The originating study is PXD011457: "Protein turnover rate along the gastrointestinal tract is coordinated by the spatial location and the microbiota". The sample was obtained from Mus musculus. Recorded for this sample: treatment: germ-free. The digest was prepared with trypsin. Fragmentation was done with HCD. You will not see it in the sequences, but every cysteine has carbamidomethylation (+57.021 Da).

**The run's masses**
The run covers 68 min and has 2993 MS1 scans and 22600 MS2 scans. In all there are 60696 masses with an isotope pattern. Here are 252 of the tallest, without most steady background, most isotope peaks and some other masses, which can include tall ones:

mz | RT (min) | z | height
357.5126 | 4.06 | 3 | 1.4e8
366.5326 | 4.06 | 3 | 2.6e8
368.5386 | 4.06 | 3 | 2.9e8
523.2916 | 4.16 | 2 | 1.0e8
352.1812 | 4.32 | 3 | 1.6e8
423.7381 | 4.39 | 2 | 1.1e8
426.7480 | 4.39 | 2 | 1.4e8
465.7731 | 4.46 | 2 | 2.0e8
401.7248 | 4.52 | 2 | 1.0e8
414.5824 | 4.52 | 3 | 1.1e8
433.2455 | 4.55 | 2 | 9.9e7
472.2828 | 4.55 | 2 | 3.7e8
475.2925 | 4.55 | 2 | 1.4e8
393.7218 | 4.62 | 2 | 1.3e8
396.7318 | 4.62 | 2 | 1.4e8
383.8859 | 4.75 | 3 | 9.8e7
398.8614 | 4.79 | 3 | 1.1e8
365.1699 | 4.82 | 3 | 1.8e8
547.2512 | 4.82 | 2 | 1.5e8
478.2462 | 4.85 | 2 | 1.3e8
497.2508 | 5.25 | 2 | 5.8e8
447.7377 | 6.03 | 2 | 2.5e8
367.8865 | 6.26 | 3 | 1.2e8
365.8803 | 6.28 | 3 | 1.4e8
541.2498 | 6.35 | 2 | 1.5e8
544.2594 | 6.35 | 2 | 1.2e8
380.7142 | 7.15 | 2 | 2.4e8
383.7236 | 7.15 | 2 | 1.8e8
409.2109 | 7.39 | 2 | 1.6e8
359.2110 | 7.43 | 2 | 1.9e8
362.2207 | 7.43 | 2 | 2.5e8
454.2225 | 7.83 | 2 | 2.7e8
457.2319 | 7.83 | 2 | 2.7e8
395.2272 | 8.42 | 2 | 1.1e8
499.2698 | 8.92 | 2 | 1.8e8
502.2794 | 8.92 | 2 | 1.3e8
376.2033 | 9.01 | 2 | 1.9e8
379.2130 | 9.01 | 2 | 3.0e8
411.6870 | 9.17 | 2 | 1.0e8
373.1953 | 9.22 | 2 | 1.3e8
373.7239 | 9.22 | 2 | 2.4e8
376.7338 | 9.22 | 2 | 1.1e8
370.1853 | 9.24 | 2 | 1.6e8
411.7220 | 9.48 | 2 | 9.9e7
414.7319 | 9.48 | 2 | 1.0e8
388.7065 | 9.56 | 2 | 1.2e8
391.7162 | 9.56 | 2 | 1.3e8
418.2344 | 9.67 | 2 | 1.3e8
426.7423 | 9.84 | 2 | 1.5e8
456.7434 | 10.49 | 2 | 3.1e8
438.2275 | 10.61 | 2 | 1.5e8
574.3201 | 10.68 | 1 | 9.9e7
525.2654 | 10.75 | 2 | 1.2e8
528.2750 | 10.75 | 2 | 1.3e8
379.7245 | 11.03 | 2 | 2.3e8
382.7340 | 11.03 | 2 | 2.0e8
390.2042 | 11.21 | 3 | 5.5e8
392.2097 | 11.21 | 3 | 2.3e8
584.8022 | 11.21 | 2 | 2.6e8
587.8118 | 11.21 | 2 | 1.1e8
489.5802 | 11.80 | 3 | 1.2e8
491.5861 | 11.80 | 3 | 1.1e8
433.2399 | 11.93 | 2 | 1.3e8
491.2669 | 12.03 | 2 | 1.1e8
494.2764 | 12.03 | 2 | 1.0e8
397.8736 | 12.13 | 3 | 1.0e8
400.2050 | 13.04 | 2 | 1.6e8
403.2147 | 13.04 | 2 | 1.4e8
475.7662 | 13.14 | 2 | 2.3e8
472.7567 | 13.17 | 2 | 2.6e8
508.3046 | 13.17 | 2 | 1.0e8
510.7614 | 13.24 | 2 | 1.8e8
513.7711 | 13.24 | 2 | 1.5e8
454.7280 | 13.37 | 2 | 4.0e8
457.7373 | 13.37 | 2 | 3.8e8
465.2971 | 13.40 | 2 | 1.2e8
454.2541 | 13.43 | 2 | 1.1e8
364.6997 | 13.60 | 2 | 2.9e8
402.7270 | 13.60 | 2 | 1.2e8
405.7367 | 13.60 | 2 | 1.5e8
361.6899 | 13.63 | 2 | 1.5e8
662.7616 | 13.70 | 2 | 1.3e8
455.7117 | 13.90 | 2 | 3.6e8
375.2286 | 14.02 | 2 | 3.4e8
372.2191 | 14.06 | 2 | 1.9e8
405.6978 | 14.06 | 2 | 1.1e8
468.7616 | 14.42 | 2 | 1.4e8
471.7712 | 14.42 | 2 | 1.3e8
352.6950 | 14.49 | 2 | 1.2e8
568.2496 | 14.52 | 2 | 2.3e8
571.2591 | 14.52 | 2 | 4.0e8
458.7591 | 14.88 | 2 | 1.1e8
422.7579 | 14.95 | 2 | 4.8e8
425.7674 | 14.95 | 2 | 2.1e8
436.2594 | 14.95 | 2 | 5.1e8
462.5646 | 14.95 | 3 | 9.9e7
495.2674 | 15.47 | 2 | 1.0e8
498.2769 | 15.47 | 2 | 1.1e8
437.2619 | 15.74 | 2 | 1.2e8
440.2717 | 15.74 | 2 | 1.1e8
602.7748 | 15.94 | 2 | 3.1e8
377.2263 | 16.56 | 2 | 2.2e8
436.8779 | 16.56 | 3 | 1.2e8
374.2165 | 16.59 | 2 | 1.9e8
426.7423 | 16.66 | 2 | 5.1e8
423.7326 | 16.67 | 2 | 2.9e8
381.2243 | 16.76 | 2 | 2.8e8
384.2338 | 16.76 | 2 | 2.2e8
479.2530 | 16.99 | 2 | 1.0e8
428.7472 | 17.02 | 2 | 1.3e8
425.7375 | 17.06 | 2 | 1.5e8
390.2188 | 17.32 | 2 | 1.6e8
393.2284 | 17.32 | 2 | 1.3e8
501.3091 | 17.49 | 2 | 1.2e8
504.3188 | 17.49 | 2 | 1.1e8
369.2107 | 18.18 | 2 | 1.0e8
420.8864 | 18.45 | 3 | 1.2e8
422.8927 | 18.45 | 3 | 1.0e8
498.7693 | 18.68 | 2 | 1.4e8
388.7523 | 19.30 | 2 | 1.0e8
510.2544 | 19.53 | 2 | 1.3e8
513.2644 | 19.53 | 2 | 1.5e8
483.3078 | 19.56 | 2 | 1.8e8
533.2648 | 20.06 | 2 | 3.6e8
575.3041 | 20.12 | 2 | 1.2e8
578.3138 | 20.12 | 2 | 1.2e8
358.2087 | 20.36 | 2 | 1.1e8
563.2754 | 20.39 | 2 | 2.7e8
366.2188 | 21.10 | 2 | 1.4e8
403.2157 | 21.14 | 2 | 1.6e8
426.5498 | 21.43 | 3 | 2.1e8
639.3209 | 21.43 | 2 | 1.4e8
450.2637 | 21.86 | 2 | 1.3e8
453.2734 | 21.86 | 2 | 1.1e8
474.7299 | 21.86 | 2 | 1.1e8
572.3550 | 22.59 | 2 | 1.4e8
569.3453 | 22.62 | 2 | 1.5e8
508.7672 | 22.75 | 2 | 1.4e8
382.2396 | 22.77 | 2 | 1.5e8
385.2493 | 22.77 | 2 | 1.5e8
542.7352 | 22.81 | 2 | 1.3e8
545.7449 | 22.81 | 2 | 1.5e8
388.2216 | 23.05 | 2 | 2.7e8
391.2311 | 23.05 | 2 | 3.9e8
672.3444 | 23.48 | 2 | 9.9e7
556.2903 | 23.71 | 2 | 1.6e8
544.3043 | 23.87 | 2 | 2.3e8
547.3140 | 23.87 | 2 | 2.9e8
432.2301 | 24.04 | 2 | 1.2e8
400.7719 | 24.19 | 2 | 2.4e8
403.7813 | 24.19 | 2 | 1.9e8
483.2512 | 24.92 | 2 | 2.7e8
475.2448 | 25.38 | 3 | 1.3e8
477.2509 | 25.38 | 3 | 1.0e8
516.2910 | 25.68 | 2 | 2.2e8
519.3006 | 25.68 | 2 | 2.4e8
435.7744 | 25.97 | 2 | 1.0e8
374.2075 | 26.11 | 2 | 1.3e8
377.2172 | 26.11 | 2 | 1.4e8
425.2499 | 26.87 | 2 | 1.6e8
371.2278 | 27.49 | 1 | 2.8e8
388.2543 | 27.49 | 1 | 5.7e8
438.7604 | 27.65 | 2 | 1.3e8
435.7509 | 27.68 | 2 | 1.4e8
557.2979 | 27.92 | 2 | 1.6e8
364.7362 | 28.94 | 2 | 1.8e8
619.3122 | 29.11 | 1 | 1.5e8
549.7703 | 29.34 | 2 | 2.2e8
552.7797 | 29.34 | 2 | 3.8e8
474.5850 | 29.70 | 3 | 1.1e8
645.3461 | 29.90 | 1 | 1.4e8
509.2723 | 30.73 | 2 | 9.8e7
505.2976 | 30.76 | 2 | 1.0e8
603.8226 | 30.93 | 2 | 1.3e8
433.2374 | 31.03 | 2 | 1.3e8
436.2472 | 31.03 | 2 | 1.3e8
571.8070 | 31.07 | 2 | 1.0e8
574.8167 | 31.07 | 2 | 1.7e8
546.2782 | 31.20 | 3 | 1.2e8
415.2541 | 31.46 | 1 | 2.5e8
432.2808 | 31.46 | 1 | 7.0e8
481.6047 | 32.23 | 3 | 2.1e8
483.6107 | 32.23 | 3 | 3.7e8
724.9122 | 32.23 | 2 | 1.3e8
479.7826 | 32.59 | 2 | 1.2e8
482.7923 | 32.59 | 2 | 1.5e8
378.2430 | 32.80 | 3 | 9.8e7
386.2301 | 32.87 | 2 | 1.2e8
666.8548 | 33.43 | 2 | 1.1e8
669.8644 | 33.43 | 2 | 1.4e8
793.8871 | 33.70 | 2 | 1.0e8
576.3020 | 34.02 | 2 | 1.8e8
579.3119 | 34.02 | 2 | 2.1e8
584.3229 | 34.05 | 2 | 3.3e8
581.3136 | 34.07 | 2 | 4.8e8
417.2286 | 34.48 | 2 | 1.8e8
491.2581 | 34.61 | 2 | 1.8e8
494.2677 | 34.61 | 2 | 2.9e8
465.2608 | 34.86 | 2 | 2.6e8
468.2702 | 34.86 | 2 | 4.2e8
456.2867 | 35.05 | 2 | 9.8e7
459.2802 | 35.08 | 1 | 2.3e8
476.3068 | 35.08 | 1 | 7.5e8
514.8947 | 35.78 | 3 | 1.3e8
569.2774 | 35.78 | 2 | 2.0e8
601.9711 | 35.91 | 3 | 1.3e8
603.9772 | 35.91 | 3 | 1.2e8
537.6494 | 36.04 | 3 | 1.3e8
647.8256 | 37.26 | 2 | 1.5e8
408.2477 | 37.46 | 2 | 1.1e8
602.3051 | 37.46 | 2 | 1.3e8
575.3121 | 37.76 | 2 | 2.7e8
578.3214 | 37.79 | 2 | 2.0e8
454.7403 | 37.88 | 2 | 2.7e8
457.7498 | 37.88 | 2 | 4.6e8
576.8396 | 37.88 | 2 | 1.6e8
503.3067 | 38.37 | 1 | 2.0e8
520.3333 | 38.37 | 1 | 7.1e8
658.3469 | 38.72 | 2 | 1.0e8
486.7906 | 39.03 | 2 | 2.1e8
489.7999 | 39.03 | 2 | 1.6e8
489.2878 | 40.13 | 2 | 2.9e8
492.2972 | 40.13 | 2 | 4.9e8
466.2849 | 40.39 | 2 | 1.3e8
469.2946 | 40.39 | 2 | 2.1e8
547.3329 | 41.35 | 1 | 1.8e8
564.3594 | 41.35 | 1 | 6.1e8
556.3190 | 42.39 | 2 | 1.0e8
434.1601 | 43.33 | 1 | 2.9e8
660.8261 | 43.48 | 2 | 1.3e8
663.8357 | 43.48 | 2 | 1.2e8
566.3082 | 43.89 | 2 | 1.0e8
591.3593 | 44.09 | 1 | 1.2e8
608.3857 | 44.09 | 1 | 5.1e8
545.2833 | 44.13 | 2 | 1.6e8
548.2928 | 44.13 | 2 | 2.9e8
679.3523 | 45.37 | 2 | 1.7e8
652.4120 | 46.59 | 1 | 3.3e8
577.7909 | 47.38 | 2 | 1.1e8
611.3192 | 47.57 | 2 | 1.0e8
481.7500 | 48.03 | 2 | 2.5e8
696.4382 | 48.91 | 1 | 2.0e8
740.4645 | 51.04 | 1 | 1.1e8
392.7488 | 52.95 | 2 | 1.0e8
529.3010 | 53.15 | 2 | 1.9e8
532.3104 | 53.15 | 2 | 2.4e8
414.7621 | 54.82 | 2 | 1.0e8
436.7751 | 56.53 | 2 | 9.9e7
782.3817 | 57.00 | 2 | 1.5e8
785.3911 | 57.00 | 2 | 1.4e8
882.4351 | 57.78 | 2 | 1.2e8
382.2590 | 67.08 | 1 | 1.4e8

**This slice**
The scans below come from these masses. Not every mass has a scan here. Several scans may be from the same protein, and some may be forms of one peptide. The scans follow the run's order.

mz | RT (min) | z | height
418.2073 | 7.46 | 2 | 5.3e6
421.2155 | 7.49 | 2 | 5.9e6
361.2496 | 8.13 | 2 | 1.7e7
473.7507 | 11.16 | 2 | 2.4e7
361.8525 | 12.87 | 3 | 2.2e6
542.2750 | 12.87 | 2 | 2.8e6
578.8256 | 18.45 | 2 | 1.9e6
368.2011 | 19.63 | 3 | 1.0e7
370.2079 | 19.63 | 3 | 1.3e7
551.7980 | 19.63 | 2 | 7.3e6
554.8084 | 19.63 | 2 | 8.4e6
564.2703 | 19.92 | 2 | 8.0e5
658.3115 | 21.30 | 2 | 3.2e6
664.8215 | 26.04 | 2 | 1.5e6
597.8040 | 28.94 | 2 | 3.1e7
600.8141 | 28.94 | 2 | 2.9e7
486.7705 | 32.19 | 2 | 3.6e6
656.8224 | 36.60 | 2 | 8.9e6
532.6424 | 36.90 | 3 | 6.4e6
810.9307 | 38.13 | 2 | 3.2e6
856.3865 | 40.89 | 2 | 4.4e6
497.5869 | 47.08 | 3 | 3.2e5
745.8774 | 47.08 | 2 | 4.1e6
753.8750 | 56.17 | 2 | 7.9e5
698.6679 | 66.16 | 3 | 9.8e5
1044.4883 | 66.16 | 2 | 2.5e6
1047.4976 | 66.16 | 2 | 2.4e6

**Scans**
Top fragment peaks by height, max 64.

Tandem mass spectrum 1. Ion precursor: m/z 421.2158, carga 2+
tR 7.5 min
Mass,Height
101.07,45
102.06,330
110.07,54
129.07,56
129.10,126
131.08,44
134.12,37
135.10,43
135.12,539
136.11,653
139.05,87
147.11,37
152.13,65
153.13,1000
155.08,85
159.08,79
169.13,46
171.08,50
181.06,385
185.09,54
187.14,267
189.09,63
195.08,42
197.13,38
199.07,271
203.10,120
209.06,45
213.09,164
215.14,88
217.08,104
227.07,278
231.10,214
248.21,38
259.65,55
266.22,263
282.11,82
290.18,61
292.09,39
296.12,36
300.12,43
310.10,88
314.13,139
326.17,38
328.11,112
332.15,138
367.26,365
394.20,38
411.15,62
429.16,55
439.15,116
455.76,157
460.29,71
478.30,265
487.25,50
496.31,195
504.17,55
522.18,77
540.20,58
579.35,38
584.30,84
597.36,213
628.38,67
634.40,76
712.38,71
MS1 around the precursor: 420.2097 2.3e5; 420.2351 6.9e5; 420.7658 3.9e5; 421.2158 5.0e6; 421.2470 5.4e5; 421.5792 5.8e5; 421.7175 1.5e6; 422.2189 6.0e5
Peak assignments: 102.06 (a_1), 135.12 (y_1-H2O), 136.11 (y_1-NH3), 153.13 (y_1), 187.14 (int TI-CO), 197.13 (int TI-H2O), 203.10 (int TE-CO), 213.09 (int TE-H2O), 215.14 (int TI), 217.08 (a_2), 227.07 (b_2-H2O), 231.10 (int TE), 248.21 (y_2-H2O), 266.22 (y_2), 290.18 (y_5-H2O²⁺), 314.13 (int TET-H2O), 328.11 (b_3-H2O), 332.15 (int TET), 367.26 (y_3), 478.30 (y_4-H2O), 496.31 (y_4), 579.35 (y_5-H2O), 597.36 (y_5), 712.38 (y_6)
Best hit: EDTETIK[+6.0201]
Probability correct: 0.99

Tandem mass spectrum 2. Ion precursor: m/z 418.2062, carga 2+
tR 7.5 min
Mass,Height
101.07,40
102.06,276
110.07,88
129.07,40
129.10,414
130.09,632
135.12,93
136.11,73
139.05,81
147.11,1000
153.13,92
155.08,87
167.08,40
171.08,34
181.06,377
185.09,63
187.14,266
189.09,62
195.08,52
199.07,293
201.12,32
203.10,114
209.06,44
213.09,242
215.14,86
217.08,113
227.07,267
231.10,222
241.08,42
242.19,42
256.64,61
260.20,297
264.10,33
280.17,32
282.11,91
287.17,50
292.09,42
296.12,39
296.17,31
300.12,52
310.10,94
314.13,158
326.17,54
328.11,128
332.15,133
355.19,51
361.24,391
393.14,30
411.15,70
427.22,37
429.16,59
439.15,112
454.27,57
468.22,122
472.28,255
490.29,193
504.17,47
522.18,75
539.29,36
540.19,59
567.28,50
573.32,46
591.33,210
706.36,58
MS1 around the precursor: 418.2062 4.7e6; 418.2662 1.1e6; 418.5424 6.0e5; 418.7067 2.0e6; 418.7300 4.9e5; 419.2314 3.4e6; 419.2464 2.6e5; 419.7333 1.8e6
Relative to scan 1, this peptide measures about 6.02 Da lighter. Shifted by that mass: that scan's y_1 to 147.11, y_2 to 260.20, y_3 to 361.24, y_4 to 490.29, y_5 to 591.33.
Peak assignments: 102.06 (a_1), 129.10 (y_1-H2O), 130.09 (y_1-NH3), 147.11 (y_1), 187.14 (int TI-CO), 203.10 (int TE-CO), 213.09 (int TE-H2O), 215.14 (int TI), 217.08 (a_2), 227.07 (b_2-H2O), 231.10 (int TE), 242.19 (y_2-H2O), 260.20 (y_2), 287.17 (y_5-H2O²⁺), 296.17 (y_5²⁺), 314.13 (int TET-H2O), 328.11 (b_3-H2O), 332.15 (int TET), 361.24 (y_3), 472.28 (y_4-H2O), 490.29 (y_4), 573.32 (y_5-H2O), 591.33 (y_5), 706.36 (y_6)
Best hit: EDTETIK
Probability correct: 0.99

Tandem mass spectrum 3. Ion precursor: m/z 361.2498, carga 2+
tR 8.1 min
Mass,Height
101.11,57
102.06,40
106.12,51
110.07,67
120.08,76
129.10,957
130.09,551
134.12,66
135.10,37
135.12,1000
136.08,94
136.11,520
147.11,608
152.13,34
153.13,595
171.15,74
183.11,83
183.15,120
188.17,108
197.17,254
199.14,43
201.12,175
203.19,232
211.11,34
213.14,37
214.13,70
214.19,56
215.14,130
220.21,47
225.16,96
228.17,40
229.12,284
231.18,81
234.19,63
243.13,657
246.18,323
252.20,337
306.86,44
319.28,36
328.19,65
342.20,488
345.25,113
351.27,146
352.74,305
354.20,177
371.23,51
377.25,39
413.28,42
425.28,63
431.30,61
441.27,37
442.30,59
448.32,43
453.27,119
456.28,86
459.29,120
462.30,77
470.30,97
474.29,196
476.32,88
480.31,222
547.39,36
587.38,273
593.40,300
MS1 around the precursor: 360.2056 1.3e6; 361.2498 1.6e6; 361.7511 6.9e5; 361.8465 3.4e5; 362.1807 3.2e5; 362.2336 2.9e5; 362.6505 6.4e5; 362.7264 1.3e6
Peak assignments: 135.12 (y_1-H2O), 136.11 (y_1-NH3), 153.13 (y_1), 234.19 (y_2-H2O), 252.20 (y_2), 351.27 (y_3), 352.74 (p-NH3²⁺), 371.23 (b_4), 442.30 (a_5), 470.30 (b_5)
Best hit: TGLVVVK[+6.0201]
Probability correct: 0.90

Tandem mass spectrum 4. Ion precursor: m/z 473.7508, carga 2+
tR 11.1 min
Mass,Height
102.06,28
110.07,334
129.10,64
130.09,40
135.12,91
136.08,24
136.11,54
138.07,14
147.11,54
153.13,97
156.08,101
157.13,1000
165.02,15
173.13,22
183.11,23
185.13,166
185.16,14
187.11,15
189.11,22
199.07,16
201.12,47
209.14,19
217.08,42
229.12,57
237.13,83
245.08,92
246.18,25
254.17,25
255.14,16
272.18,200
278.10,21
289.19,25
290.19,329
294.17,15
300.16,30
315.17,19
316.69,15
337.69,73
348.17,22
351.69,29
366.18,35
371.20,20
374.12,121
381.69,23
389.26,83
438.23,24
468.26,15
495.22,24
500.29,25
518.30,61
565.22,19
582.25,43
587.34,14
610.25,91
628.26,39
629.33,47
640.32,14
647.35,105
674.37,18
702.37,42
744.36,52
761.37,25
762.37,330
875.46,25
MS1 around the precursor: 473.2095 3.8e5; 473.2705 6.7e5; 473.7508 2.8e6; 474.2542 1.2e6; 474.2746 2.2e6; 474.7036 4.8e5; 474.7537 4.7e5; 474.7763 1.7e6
Peak assignments: 102.06 (imm E), 110.07 (imm H), 135.12 (y_1-H2O), 136.11 (y_1-NH3), 153.13 (y_1), 157.13 (a_2), 185.13 (b_2), 201.12 (int LD-CO), 209.14 (int VH-CO), 217.08 (int DE-CO), 229.12 (int LD), 237.13 (int VH), 245.08 (int DE), 272.18 (y_2-H2O), 290.19 (y_2), 300.16 (b_3), 315.17 (y_5-H2O²⁺), 348.17 (int EVH-H2O), 366.18 (int EVH), 374.12 (int DEE), 381.69 (y_6²⁺), 389.26 (y_3), 438.23 (y_7²⁺), 495.22 (int EEVH), 500.29 (y_4-H2O), 518.30 (y_4), 629.33 (y_5-H2O), 647.35 (y_5), 744.36 (y_6-H2O), 762.37 (y_6), 875.46 (y_7)
Best hit: ALDEEVHK[+6.0201]
Probability correct: 0.99

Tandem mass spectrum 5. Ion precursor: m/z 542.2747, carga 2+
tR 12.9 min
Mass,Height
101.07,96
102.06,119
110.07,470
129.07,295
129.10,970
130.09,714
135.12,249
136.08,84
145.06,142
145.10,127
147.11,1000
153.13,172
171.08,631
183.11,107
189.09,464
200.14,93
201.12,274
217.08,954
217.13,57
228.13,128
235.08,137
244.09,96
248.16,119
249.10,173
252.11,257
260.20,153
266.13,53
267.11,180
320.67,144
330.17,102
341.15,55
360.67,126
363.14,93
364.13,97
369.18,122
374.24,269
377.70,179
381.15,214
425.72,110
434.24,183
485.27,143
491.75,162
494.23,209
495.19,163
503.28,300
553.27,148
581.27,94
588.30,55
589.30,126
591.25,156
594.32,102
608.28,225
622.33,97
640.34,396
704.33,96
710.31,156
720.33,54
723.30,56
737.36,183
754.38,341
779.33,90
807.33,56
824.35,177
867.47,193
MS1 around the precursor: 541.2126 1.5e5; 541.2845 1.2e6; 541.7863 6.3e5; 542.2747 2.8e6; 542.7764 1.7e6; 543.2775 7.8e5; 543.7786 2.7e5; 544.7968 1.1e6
Peak assignments: 102.06 (imm E), 110.07 (imm H), 129.10 (y_1-H2O), 130.09 (y_1-NH3), 147.11 (y_1), 189.09 (a_2), 200.14 (int LN-CO), 217.08 (b_2), 228.13 (int LN), 244.09 (int EN), 249.10 (int HE-H2O), 252.11 (int NH), 260.20 (y_2), 267.11 (int HE), 320.67 (y_5²⁺), 330.17 (b_3), 363.14 (int NHE-H2O), 369.18 (y_6-NH3²⁺), 374.24 (y_3), 377.70 (y_6²⁺), 381.15 (int NHE), 425.72 (y_7-NH3²⁺), 434.24 (y_7²⁺), 485.27 (y_4-H2O), 491.75 (y_8²⁺), 494.23 (int LNHE), 495.19 (int NHEN), 503.28 (y_4), 553.27 (a_5), 581.27 (b_5), 622.33 (y_5-H2O), 640.34 (y_5), 710.31 (b_6), 737.36 (y_6-NH3), 754.38 (y_6), 807.33 (b_7-NH3), 824.35 (b_7), 867.47 (y_7)
Best hit: TDLNHENLK
Probability correct: 0.99

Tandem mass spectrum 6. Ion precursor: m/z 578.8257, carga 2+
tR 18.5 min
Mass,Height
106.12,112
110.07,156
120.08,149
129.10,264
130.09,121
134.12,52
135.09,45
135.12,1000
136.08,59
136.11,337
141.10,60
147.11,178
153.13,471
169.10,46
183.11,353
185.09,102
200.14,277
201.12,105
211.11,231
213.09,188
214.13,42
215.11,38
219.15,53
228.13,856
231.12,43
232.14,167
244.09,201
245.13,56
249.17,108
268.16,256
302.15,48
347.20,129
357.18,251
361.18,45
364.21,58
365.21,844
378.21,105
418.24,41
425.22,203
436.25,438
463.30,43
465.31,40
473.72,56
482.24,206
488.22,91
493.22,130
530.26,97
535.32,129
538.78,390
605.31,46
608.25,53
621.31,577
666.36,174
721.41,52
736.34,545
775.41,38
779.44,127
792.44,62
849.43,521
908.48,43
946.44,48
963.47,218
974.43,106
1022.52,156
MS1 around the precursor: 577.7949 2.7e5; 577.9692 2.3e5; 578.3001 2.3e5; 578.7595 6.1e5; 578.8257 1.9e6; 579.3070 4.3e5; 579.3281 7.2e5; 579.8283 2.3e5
Peak assignments: 135.12 (y_1-H2O), 136.11 (y_1-NH3), 153.13 (y_1), 232.14 (b_2-NH3), 249.17 (b_2), 268.16 (y_2), 302.15 (int MVA), 347.20 (y_3-H2O), 357.18 (int NEI), 361.18 (b_3-NH3), 365.21 (y_3), 378.21 (b_3), 418.24 (y_4-H2O), 436.25 (y_4), 488.22 (int NEIM), 535.32 (y_5), 605.31 (b_5-NH3), 666.36 (y_6), 721.41 (b_6), 775.41 (b_7-NH3), 779.44 (y_7), 792.44 (b_7), 908.48 (y_8), 1022.52 (y_9)
Best hit: K[+6.0201]NEIMVAPDK[+6.0201]
Probability correct: 0.99

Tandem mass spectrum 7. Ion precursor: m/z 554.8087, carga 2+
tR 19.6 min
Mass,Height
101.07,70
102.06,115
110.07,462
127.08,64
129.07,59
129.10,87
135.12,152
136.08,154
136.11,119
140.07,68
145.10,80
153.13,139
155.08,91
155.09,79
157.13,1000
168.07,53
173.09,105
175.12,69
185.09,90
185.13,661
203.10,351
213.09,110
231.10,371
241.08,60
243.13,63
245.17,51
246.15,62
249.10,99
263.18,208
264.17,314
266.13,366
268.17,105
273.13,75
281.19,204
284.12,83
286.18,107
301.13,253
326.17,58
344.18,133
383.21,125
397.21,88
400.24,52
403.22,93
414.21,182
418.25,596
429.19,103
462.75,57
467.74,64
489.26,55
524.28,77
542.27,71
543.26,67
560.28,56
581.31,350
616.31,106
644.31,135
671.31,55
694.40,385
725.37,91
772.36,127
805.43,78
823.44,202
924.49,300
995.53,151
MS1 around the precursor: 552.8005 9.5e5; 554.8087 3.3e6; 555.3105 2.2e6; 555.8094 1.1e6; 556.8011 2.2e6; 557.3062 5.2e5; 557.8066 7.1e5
Peak assignments: 101.07 (imm Q), 102.06 (imm E), 110.07 (imm H), 135.12 (y_1-H2O), 136.08 (imm Y), 136.11 (y_1-NH3), 145.10 (int AT-CO), 153.13 (y_1), 155.08 (int AT-H2O), 157.13 (a_2), 173.09 (int AT), 185.13 (b_2), 203.10 (int TE-CO), 213.09 (int TE-H2O), 231.10 (int TE), 243.13 (int EL), 263.18 (y_2-H2O), 264.17 (y_2-NH3), 266.13 (int HQ), 268.17 (b_3-H2O), 273.13 (int YH-CO), 281.19 (y_2), 286.18 (b_3), 301.13 (int YH), 326.17 (int TEL-H2O), 344.18 (int TEL), 397.21 (b_4-H2O), 400.24 (y_3-H2O), 403.22 (y_6-H2O²⁺), 414.21 (int LYH), 418.25 (y_3), 429.19 (int YHQ), 462.75 (y_7²⁺), 489.26 (y_8-H2O²⁺), 542.27 (int LYHQ), 543.26 (int ELYH), 581.31 (y_4), 694.40 (y_5), 805.43 (y_6-H2O), 823.44 (y_6), 924.49 (y_7), 995.53 (y_8)
Best hit: LATELYHQK[+6.0201]
Probability correct: 0.99

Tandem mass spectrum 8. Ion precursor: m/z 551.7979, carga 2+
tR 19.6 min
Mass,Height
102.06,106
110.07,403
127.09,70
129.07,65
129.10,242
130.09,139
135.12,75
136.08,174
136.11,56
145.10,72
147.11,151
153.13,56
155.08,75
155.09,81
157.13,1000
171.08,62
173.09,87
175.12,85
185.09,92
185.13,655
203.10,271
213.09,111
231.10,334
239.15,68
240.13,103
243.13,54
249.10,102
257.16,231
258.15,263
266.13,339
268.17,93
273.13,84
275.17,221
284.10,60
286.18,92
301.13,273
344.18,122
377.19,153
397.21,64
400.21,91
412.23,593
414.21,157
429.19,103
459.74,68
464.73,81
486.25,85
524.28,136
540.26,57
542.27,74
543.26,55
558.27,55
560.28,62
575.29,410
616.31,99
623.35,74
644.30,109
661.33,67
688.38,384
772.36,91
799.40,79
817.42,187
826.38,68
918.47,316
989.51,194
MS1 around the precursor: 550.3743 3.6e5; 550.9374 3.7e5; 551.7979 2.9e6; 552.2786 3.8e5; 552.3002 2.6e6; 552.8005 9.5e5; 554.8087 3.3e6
Against scan 7, the neutral mass is about 6.02 Da lighter. Recurring here: scan 7's b_2 and b_3. Moved by the same mass: scan 7's y_1 to 147.11, y_2 to 275.17, y_3 to 412.23, y_4 to 575.29, y_5 to 688.38.
Peak assignments: 102.06 (imm E), 110.07 (imm H), 129.10 (y_1-H2O), 130.09 (y_1-NH3), 136.08 (imm Y), 145.10 (int AT-CO), 147.11 (y_1), 155.08 (int AT-H2O), 157.13 (a_2), 173.09 (int AT), 185.13 (b_2), 203.10 (int TE-CO), 213.09 (int TE-H2O), 231.10 (int TE), 243.13 (int EL), 257.16 (y_2-H2O), 258.15 (y_2-NH3), 266.13 (int HQ), 268.17 (b_3-H2O), 273.13 (int YH-CO), 275.17 (y_2), 286.18 (b_3), 301.13 (int YH), 344.18 (int TEL), 397.21 (b_4-H2O), 400.21 (y_6-H2O²⁺), 412.23 (y_3), 414.21 (int LYH), 429.19 (int YHQ), 459.74 (y_7²⁺), 486.25 (y_8-H2O²⁺), 542.27 (int LYHQ), 543.26 (int ELYH), 558.27 (y_4-NH3), 575.29 (y_4), 688.38 (y_5), 799.40 (y_6-H2O), 817.42 (y_6), 918.47 (y_7), 989.51 (y_8)
Best hit: LATELYHQK
Probability correct: 0.99

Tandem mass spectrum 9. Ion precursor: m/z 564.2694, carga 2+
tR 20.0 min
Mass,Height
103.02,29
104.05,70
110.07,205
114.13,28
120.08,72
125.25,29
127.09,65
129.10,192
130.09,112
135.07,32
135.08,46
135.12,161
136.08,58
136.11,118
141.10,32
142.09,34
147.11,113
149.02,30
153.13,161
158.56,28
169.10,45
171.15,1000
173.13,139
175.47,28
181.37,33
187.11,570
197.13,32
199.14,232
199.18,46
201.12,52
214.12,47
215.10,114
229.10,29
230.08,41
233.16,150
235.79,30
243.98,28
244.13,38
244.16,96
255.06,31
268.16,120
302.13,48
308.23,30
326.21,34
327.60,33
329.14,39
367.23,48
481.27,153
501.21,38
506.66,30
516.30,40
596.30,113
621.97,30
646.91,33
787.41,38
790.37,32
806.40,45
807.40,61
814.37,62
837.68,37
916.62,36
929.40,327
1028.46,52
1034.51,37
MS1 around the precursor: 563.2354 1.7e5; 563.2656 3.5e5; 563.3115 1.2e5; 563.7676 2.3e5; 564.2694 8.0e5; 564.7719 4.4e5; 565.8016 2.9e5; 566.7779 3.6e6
Peak assignments: 104.05 (imm M), 135.12 (y_1-H2O), 136.11 (y_1-NH3), 153.13 (y_1), 171.15 (a_2), 187.11 (int VD-CO), 199.14 (b_2), 214.12 (int NV), 215.10 (int VD), 230.08 (int DN), 268.16 (y_2), 302.13 (int VDS), 329.14 (int DNV), 367.23 (y_3), 481.27 (y_4), 596.30 (y_5), 814.37 (y_7), 929.40 (y_8), 1028.46 (y_9)
Best hit: VVDSMDNVDK[+6.0201]
Probability correct: 0.99

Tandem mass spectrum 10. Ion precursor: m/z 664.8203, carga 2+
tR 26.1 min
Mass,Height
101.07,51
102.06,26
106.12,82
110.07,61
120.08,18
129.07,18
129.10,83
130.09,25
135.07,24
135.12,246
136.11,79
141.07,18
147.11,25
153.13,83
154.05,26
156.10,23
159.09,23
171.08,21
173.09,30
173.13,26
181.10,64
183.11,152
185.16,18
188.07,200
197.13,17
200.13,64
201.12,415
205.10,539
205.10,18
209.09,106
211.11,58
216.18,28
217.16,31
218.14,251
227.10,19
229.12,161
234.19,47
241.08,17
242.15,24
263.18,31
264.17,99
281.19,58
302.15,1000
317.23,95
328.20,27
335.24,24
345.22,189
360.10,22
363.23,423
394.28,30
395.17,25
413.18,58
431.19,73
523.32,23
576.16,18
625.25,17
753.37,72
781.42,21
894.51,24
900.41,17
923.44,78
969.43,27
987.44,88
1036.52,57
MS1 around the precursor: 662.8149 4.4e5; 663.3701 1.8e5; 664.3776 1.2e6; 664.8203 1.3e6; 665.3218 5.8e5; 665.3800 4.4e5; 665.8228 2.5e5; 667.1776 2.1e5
Peak assignments: 101.07 (imm Q), 102.06 (a_1), 135.12 (y_1-H2O), 136.11 (y_1-NH3), 153.13 (y_1), 201.12 (a_2), 211.11 (b_2-H2O), 229.12 (b_2), 263.18 (y_2-H2O), 264.17 (y_2-NH3), 281.19 (y_2), 360.10 (int DDE), 394.28 (y_3), 523.32 (y_4), 753.37 (y_6), 900.41 (y_7), 923.44 (y_8-CH4SO), 969.43 (y_8-H2O), 987.44 (y_8), 1036.52 (y_9-CH4SO)
Best hit: EVLSM[+15.9949]DDEIQK[+6.0201]
Probability correct: 0.99

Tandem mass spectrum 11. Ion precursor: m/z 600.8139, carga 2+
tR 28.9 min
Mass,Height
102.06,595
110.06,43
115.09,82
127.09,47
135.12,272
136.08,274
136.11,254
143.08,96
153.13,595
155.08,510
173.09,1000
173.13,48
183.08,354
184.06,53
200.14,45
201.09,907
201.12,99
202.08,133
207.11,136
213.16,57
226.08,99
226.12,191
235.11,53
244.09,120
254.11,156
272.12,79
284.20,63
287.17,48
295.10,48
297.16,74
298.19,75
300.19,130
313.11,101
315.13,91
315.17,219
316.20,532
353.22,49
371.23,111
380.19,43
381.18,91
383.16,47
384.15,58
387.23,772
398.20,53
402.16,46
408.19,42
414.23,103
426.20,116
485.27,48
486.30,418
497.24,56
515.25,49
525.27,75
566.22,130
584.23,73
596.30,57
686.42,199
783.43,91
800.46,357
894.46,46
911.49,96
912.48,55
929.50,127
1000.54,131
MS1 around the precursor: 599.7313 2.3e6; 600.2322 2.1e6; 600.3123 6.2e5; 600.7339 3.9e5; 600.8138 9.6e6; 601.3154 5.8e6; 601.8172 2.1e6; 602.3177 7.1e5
Peak assignments: 102.06 (a_1), 115.09 (int AA-CO), 135.12 (y_1-H2O), 136.08 (imm Y), 136.11 (y_1-NH3), 143.08 (int AA), 153.13 (y_1), 173.09 (a_2), 173.13 (int SL-CO), 183.08 (b_2-H2O), 201.09 (b_2), 201.12 (int SL), 202.08 (int NS), 207.11 (int AY-CO), 213.16 (int LV), 226.08 (int EN-H2O), 235.11 (int AY), 244.09 (int EN), 254.11 (b_3-H2O), 272.12 (b_3), 284.20 (int LVA), 297.16 (int NSL-H2O), 298.19 (y_2-H2O), 300.19 (int SLV), 315.13 (int AEN), 315.17 (int NSL), 316.20 (y_2), 371.23 (int SLVA), 383.16 (b_4-H2O), 387.23 (y_3), 402.16 (int AENS), 414.23 (int NSLV), 486.30 (y_4), 584.23 (b_6-H2O), 686.42 (y_6), 783.43 (y_7-NH3), 800.46 (y_7), 911.49 (y_8-H2O), 912.48 (y_8-NH3), 929.50 (y_8), 1000.54 (y_9)
Best hit: EAAENSLVAYK[+6.0201]
Probability correct: 0.99

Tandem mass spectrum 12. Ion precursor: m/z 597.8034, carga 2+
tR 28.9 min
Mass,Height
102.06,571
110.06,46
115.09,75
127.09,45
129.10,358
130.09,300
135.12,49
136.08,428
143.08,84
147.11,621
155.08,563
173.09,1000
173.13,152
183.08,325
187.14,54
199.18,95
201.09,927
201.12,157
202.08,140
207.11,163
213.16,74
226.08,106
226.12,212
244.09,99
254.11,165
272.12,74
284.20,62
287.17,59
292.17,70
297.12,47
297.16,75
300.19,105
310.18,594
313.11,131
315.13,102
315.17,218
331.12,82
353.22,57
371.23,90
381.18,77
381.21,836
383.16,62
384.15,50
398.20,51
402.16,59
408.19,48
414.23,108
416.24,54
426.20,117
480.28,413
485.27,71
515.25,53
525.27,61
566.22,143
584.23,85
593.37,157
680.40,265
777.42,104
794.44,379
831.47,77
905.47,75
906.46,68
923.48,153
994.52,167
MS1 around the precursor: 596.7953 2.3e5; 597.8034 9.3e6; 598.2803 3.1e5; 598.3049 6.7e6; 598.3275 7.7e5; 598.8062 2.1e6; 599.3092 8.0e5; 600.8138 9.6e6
Against scan 11, the neutral mass is about 6.02 Da lighter. Recurring here: scan 11's b_2 and b_3. Moved by the same mass: that scan's y_1 to 147.11, y_2 to 310.18, y_3 to 381.21, y_4 to 480.28, y_6 to 680.40.
Peak assignments: 102.06 (a_1), 115.09 (int AA-CO), 129.10 (y_1-H2O), 130.09 (y_1-NH3), 136.08 (imm Y), 143.08 (int AA), 147.11 (y_1), 173.09 (a_2), 173.13 (int SL-CO), 183.08 (b_2-H2O), 201.09 (b_2), 201.12 (int SL), 202.08 (int NS), 213.16 (int LV), 226.08 (int EN-H2O), 244.09 (int EN), 254.11 (b_3-H2O), 272.12 (b_3), 284.20 (int LVA), 292.17 (y_2-H2O), 297.12 (int AEN-H2O), 297.16 (int NSL-H2O), 300.19 (int SLV), 310.18 (y_2), 313.11 (int ENS-H2O), 315.13 (int AEN), 315.17 (int NSL), 331.12 (int ENS), 371.23 (int SLVA), 381.21 (y_3), 383.16 (b_4-H2O), 402.16 (int AENS), 414.23 (int NSLV), 480.28 (y_4), 584.23 (b_6-H2O), 593.37 (y_5), 680.40 (y_6), 777.42 (y_7-NH3), 794.44 (y_7), 905.47 (y_8-H2O), 906.46 (y_8-NH3), 923.48 (y_8), 994.52 (y_9)
Best hit: EAAENSLVAYK
Probability correct: 0.99

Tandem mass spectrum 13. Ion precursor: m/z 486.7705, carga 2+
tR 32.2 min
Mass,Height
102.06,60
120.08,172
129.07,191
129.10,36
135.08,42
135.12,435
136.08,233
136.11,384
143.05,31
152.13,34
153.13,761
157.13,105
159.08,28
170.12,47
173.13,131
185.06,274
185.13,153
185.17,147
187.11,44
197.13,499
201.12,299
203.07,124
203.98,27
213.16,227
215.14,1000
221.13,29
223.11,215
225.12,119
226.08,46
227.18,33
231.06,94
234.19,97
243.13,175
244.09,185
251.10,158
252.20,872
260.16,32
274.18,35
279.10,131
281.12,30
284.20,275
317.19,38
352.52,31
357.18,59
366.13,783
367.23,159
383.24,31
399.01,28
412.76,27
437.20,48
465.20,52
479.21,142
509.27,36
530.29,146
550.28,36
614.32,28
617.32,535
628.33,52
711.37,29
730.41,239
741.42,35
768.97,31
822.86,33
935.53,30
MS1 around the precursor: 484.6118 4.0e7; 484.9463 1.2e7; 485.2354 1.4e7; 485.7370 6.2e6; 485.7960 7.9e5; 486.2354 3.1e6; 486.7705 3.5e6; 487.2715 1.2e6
Peak assignments: 102.06 (a_1), 135.12 (y_1-H2O), 136.08 (imm Y), 136.11 (y_1-NH3), 153.13 (y_1), 173.13 (int IS-CO), 201.12 (int IS), 215.14 (a_2), 223.11 (int SY-CO), 225.12 (b_2-H2O), 227.18 (int II), 234.19 (y_2-H2O), 243.13 (b_2), 251.10 (int SY), 252.20 (y_2), 279.10 (int YD), 366.13 (int SYD), 367.23 (y_3), 465.20 (int SYDV), 479.21 (int ISYD), 530.29 (y_4), 617.32 (y_5), 730.41 (y_6)
Best hit: EIISYDVK[+6.0201]
Probability correct: 0.99

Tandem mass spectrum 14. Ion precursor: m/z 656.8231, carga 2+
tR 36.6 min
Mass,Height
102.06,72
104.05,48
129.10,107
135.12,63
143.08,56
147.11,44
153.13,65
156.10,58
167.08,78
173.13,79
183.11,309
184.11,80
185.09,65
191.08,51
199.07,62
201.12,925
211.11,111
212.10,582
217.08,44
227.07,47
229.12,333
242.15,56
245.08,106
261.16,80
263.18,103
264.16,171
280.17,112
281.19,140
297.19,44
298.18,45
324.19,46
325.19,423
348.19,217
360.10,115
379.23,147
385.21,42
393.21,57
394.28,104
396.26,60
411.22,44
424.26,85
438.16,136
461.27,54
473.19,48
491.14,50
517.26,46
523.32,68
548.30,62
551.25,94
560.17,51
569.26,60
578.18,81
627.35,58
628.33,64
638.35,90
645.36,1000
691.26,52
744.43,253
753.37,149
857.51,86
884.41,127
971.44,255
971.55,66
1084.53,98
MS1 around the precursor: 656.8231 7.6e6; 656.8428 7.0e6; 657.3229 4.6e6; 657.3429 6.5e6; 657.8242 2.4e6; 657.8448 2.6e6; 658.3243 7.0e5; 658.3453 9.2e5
Compared with scan 10, the neutral mass is about 15.99 Da lighter. Recurring here: scan 10's b_2, y_1, y_2, y_3, y_4 and y_6. Shifted by that mass: scan 10's y_7 to 884.41, y_8 to 971.44.
Peak assignments: 102.06 (a_1), 104.05 (imm M), 135.12 (y_1-H2O), 153.13 (y_1), 201.12 (a_2), 211.11 (b_2-H2O), 229.12 (b_2), 263.18 (y_2-H2O), 264.16 (y_2-NH3), 281.19 (y_2), 324.19 (b_3-H2O), 360.10 (int DDE), 394.28 (y_3), 411.22 (b_4-H2O), 473.19 (int DDEI), 491.14 (int MDDE), 523.32 (y_4), 638.35 (y_5), 753.37 (y_6), 884.41 (y_7), 971.44 (y_8), 1084.53 (y_9)
Best hit: EVLSMDDEIQK[+6.0201]
Probability correct: 0.99

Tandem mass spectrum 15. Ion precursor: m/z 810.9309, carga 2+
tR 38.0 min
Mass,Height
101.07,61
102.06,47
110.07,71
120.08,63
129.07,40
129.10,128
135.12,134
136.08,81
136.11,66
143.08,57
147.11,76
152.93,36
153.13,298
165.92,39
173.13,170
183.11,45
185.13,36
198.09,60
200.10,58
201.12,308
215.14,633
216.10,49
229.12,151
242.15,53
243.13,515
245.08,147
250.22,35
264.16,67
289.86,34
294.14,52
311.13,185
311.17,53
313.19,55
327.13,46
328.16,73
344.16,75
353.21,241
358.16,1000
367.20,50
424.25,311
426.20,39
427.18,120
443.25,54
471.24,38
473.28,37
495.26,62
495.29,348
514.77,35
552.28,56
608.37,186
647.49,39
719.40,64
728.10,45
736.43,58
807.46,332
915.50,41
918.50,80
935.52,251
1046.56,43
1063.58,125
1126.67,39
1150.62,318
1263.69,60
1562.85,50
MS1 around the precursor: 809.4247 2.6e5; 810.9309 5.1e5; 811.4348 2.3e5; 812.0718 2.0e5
Peak assignments: 101.07 (imm Q), 102.06 (imm E), 135.12 (y_1-H2O), 136.11 (y_1-NH3), 143.08 (int AA), 153.13 (y_1), 173.13 (int LS-CO), 183.11 (int LS-H2O), 185.13 (int LA), 198.09 (int SQ-H2O), 200.10 (int QA), 201.12 (int LS), 215.14 (a_2), 216.10 (int SQ), 229.12 (int DL), 242.15 (int QL), 243.13 (b_2), 245.08 (int ED), 264.16 (y_2-H2O), 313.19 (int AQL), 328.16 (int QQA), 344.16 (int SQQ), 353.21 (y_3), 358.16 (b_3), 424.25 (y_4), 443.25 (a_4), 471.24 (b_4), 495.29 (y_5), 608.37 (y_6), 719.40 (y_7-NH3), 736.43 (y_7), 807.46 (y_8), 918.50 (y_9-NH3), 935.52 (y_9), 1046.56 (y_10-NH3), 1063.58 (y_10), 1150.62 (y_11), 1263.69 (y_12)
Best hit: IEDLSQQAQLAAAEK[+6.0201]
Probability correct: 0.99

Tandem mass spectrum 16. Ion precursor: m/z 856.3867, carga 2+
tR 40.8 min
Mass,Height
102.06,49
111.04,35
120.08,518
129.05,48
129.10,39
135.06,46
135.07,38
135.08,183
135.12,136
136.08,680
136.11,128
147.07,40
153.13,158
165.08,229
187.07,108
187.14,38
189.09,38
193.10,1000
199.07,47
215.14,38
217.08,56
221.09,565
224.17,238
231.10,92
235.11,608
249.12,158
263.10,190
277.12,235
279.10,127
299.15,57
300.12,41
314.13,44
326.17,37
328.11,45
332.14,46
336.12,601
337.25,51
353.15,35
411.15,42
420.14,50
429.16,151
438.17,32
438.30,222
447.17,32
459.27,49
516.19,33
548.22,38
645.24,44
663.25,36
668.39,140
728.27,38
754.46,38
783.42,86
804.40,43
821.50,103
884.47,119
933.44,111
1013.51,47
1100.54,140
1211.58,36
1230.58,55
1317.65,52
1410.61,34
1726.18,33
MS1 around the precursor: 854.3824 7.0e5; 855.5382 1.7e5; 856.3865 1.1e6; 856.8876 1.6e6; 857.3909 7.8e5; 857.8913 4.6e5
Peak assignments: 102.06 (imm E), 120.08 (imm F), 135.12 (y_1-H2O), 136.08 (imm Y), 136.11 (y_1-NH3), 153.13 (y_1), 187.14 (int TI-CO), 189.09 (int ES-CO), 193.10 (a_2), 199.07 (int ES-H2O), 215.14 (int TI), 217.08 (int ES), 221.09 (b_2), 224.17 (y_2), 231.10 (int ET), 235.11 (int DF-CO), 249.12 (int FE-CO), 263.10 (int DF), 277.12 (int FE), 279.10 (int YD), 314.13 (int TET-H2O), 332.14 (int TET), 336.12 (b_3), 337.25 (y_3), 438.30 (y_4), 447.17 (int ESET), 668.39 (y_6), 783.42 (y_7), 884.47 (y_8), 1013.51 (y_9), 1100.54 (y_10), 1211.58 (y_11-H2O)
Best hit: GYDFESETDTETIAK[+6.0201]
Probability correct: 0.99

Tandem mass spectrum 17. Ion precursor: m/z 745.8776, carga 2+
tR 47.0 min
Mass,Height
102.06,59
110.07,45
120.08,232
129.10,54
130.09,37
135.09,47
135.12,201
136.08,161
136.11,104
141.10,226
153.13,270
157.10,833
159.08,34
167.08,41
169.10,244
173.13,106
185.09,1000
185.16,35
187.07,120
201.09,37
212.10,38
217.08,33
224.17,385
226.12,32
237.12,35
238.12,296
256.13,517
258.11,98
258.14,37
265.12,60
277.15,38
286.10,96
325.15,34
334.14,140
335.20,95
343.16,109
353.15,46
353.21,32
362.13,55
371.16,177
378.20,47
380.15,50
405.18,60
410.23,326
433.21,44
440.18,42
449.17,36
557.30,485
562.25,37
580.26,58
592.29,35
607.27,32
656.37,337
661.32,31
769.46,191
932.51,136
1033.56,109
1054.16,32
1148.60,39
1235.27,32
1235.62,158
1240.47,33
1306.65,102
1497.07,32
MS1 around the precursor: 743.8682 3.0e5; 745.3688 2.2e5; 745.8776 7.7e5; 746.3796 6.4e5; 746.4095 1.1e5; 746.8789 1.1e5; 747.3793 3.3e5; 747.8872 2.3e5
Peak assignments: 102.06 (imm E), 120.08 (imm F), 135.12 (y_1-H2O), 136.08 (imm Y), 136.11 (y_1-NH3), 141.10 (int PA-CO), 153.13 (y_1), 157.10 (a_2), 159.08 (int AS), 167.08 (b_2-H2O), 169.10 (int PA), 185.09 (b_2), 187.07 (int GE), 201.09 (int EA), 217.08 (int DT), 224.17 (y_2), 237.12 (int TY-CO), 238.12 (b_3-H2O), 256.13 (b_3), 258.11 (int GEA), 265.12 (int TY), 277.15 (int YI), 325.15 (b_4-H2O), 334.14 (int FGE), 335.20 (y_3-H2O), 343.16 (b_4), 353.21 (y_3), 362.13 (int DTY-H2O), 371.16 (int PASD), 378.20 (int TYI), 380.15 (int DTY), 405.18 (int FGEA), 410.23 (y_4), 433.21 (int VFGE), 440.18 (b_5-H2O), 557.30 (y_5), 656.37 (y_6), 769.46 (y_7), 932.51 (y_8), 1033.56 (y_9), 1148.60 (y_10), 1235.62 (y_11), 1306.65 (y_12)
Best hit: SPASDTYIVFGEAK[+6.0201]
Probability correct: 0.99

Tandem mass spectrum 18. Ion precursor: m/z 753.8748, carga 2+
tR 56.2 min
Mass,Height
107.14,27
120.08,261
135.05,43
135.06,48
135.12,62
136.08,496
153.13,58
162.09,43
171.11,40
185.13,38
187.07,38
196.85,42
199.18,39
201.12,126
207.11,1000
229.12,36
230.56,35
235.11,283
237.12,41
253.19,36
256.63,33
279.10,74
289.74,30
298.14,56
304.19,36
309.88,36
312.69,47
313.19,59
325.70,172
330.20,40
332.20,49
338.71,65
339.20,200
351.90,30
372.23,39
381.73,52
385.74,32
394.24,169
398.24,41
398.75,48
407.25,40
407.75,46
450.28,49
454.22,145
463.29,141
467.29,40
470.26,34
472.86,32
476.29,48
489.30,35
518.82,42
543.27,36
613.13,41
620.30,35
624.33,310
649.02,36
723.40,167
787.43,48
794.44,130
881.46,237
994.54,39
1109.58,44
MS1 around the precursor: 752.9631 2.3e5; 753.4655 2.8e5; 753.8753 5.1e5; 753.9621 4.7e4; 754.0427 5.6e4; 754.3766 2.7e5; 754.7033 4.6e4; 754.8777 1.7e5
Peak assignments: 120.08 (imm F), 135.12 (y_1-H2O), 136.08 (imm Y), 153.13 (y_1), 171.11 (int AV), 187.07 (int GE), 201.12 (int LS), 207.11 (a_2), 229.12 (int DL), 235.11 (b_2), 279.10 (int YD), 339.20 (y_3), 454.22 (y_4), 624.33 (y_6), 723.40 (y_7), 794.44 (y_8), 881.46 (y_9), 994.54 (y_10), 1109.58 (y_11)
Best hit: SFYDLSAVGLDGEK[+6.0201]
Probability correct: 0.99

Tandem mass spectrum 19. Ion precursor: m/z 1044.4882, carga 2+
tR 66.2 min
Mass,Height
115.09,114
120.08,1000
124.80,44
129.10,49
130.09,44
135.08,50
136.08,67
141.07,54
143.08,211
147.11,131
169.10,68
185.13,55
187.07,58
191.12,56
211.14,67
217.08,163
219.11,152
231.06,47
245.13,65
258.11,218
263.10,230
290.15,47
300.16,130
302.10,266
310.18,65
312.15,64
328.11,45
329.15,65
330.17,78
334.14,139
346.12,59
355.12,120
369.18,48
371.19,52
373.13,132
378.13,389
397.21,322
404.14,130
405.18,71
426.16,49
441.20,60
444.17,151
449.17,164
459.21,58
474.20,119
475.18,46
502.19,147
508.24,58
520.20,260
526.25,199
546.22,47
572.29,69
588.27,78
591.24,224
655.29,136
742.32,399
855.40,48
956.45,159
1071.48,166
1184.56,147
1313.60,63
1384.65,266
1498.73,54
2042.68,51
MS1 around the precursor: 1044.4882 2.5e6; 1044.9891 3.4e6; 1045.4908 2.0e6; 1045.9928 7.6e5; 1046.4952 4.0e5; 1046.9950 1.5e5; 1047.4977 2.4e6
Peak assignments: 115.09 (a_2), 120.08 (imm F), 129.10 (y_1-H2O), 130.09 (y_1-NH3), 136.08 (imm Y), 143.08 (b_2), 147.11 (y_1), 185.13 (int AI), 187.07 (int DA), 191.12 (int AF-CO), 217.08 (int DT), 219.11 (int AF), 231.06 (int DD), 263.10 (int FD), 290.15 (b_3), 300.16 (int DAI), 302.10 (int DDA), 310.18 (y_2), 312.15 (int LDT-H2O), 328.11 (int SEE-H2O), 330.17 (int LDT), 334.14 (int AFD), 346.12 (int SEE), 371.19 (int DAIA), 378.13 (int FDD), 397.21 (y_3), 405.18 (b_4), 449.17 (int AFDD), 459.21 (int ELDT), 502.19 (b_5-H2O), 508.24 (y_4-H2O), 520.20 (b_5), 526.25 (y_4), 591.24 (b_6), 655.29 (y_5), 742.32 (y_6), 855.40 (y_7), 956.45 (y_8), 1071.48 (y_9), 1184.56 (y_10), 1313.60 (y_11), 1384.65 (y_12)
Best hit: AAFDDAIAELDTLSEESYK
Probability correct: 0.99

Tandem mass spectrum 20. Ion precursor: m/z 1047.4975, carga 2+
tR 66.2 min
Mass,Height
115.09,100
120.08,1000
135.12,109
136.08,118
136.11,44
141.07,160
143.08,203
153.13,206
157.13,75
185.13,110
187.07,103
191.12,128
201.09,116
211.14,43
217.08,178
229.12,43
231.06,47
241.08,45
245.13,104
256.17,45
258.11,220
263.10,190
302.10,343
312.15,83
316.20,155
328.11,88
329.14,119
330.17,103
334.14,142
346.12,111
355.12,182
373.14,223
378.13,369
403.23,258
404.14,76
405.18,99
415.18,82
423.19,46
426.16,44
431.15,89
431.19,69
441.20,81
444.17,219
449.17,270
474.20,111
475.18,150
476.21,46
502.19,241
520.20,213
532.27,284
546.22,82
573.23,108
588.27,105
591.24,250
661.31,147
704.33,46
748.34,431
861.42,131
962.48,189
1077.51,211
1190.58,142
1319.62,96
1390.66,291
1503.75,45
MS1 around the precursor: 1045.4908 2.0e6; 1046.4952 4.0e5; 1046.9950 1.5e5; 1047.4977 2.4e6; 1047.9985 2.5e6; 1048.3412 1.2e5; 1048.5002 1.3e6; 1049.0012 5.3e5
Compared with scan 19, the neutral mass is about 6.02 Da heavier. Shared peaks include scan 19's b_2, b_4, b_5 and b_6. Shifted by that mass: that scan's y_1 to 153.13, y_2 to 316.20, y_3 to 403.23, y_4 to 532.27, y_5 to 661.31.
Peak assignments: 115.09 (a_2), 120.08 (imm F), 135.12 (y_1-H2O), 136.08 (imm Y), 136.11 (y_1-NH3), 143.08 (b_2), 153.13 (y_1), 157.13 (int AI-CO), 185.13 (int AI), 187.07 (int DA), 201.09 (int AE), 217.08 (int DT), 229.12 (int LD), 231.06 (int DD), 256.17 (int AIA), 263.10 (int FD), 302.10 (int DDA), 312.15 (int LDT-H2O), 316.20 (y_2), 328.11 (int SEE-H2O), 330.17 (int LDT), 334.14 (int AFD), 346.12 (int SEE), 378.13 (int FDD), 403.23 (y_3), 405.18 (b_4), 415.18 (int DDAI), 449.17 (int AFDD), 502.19 (b_5-H2O), 520.20 (b_5), 532.27 (y_4), 573.23 (b_6-H2O), 591.24 (b_6), 661.31 (y_5), 704.33 (b_7), 748.34 (y_6), 861.42 (y_7), 962.48 (y_8), 1077.51 (y_9), 1190.58 (y_10), 1319.62 (y_11), 1390.66 (y_12), 1503.75 (y_13)
Best hit: AAFDDAIAELDTLSEESYK[+6.0201]
Probability correct: 0.99

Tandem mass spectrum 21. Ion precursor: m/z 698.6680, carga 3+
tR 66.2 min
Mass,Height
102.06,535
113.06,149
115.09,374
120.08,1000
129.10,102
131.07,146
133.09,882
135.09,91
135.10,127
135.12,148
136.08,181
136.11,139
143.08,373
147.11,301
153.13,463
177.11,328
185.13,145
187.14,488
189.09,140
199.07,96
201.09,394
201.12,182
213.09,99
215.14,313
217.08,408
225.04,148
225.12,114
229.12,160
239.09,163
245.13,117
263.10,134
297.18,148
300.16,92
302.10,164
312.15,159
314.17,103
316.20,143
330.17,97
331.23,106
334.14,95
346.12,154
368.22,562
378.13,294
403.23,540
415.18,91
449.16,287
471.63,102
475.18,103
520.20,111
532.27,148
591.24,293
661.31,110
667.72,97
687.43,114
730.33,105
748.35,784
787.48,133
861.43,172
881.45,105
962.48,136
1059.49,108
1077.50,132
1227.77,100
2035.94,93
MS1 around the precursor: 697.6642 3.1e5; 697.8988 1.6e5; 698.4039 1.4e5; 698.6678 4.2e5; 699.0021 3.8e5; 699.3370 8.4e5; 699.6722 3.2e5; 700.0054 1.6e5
Same neutral mass as scan 20, in a different charge state and at about the same time. Recurring here: that scan's y_2, y_3, y_4, y_5, y_6, y_7, y_8 and y_9.
Peak assignments: 102.06 (imm E), 115.09 (a_2), 120.08 (imm F), 135.12 (y_1-H2O), 136.08 (imm Y), 136.11 (y_1-NH3), 143.08 (b_2), 153.13 (y_1), 300.16 (int DAI), 302.10 (int DDA), 312.15 (int LDT-H2O), 314.17 (int IAE), 316.20 (y_2), 330.17 (int LDT), 334.14 (int AFD), 346.12 (int SEE), 378.13 (int FDD), 403.23 (y_3), 415.18 (int DDAI), 449.16 (int AFDD), 520.20 (b_5), 532.27 (y_4), 591.24 (b_6), 661.31 (y_5), 730.33 (y_6-H2O), 748.35 (y_6), 861.43 (y_7), 962.48 (y_8), 1059.49 (y_9-H2O), 1077.50 (y_9)
Best hit: AAFDDAIAELDTLSEESYK[+6.0201]
Probability correct: 0.99

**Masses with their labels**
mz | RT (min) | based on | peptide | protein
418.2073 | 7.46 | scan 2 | EDTETIK | Gfpt1
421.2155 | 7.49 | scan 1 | EDTETIK[+6.0201] | Gfpt1
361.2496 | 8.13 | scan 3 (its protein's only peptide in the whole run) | TGLVVVK[+6.0201] | Cdadc1 (rests on one peptide)
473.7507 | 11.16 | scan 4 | ALDEEVHK[+6.0201] | Gfpt1
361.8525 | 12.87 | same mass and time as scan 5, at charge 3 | TDLNHENLK | Ckm
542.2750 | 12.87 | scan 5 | TDLNHENLK | Ckm
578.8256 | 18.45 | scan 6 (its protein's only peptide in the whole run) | K[+6.0201]NEIMVAPDK[+6.0201] | Dynlrb1 (rests on one peptide)
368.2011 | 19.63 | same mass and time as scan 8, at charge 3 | LATELYHQK | Gfpt1
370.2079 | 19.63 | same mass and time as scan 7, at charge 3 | LATELYHQK[+6.0201] | Gfpt1
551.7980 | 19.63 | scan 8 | LATELYHQK | Gfpt1
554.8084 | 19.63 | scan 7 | LATELYHQK[+6.0201] | Gfpt1
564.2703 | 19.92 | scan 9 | VVDSMDNVDK[+6.0201] | Mrpl47
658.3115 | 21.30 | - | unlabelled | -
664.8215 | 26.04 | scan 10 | EVLSM[+15.9949]DDEIQK[+6.0201] | Gfpt1
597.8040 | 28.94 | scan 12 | EAAENSLVAYK | Ywhae
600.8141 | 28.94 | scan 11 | EAAENSLVAYK[+6.0201] | Ywhae
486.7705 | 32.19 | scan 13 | EIISYDVK[+6.0201] | Cmas
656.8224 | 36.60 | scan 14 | EVLSMDDEIQK[+6.0201] | Gfpt1
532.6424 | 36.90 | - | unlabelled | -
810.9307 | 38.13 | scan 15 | IEDLSQQAQLAAAEK[+6.0201] | Naca
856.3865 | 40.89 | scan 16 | GYDFESETDTETIAK[+6.0201] | Gfpt1
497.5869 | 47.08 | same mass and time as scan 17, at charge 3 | SPASDTYIVFGEAK[+6.0201] | Naca
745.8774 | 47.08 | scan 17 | SPASDTYIVFGEAK[+6.0201] | Naca
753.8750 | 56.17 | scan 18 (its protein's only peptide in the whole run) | SFYDLSAVGLDGEK[+6.0201] | Gpx2 (rests on one peptide)
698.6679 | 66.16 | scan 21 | AAFDDAIAELDTLSEESYK[+6.0201] | Ywhae
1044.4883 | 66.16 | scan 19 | AAFDDAIAELDTLSEESYK | Ywhae
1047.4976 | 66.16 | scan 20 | AAFDDAIAELDTLSEESYK[+6.0201] | Ywhae

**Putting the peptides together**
- Scans 1, 2, 4, 7, 8, 10, 14 and 16: 5 peptides of Glutamine--fructose-6-phosphate aminotransferase [isomerizing] 1 (Gfpt1, P47856). These scans cover residues 68-75, 140-154, 535-554 and 639-645 of its 697 residues.
- Scans 11, 12, 19, 20 and 21: 2 peptides of 14-3-3 protein epsilon (Ywhae, P62259). These scans cover residues 143-153 and 197-215 of its 255 residues.
- Scans 15 and 17: 2 peptides of Nascent polypeptide-associated complex subunit alpha (Naca, Q60817). These scans cover residues 114-142 of its 215 residues.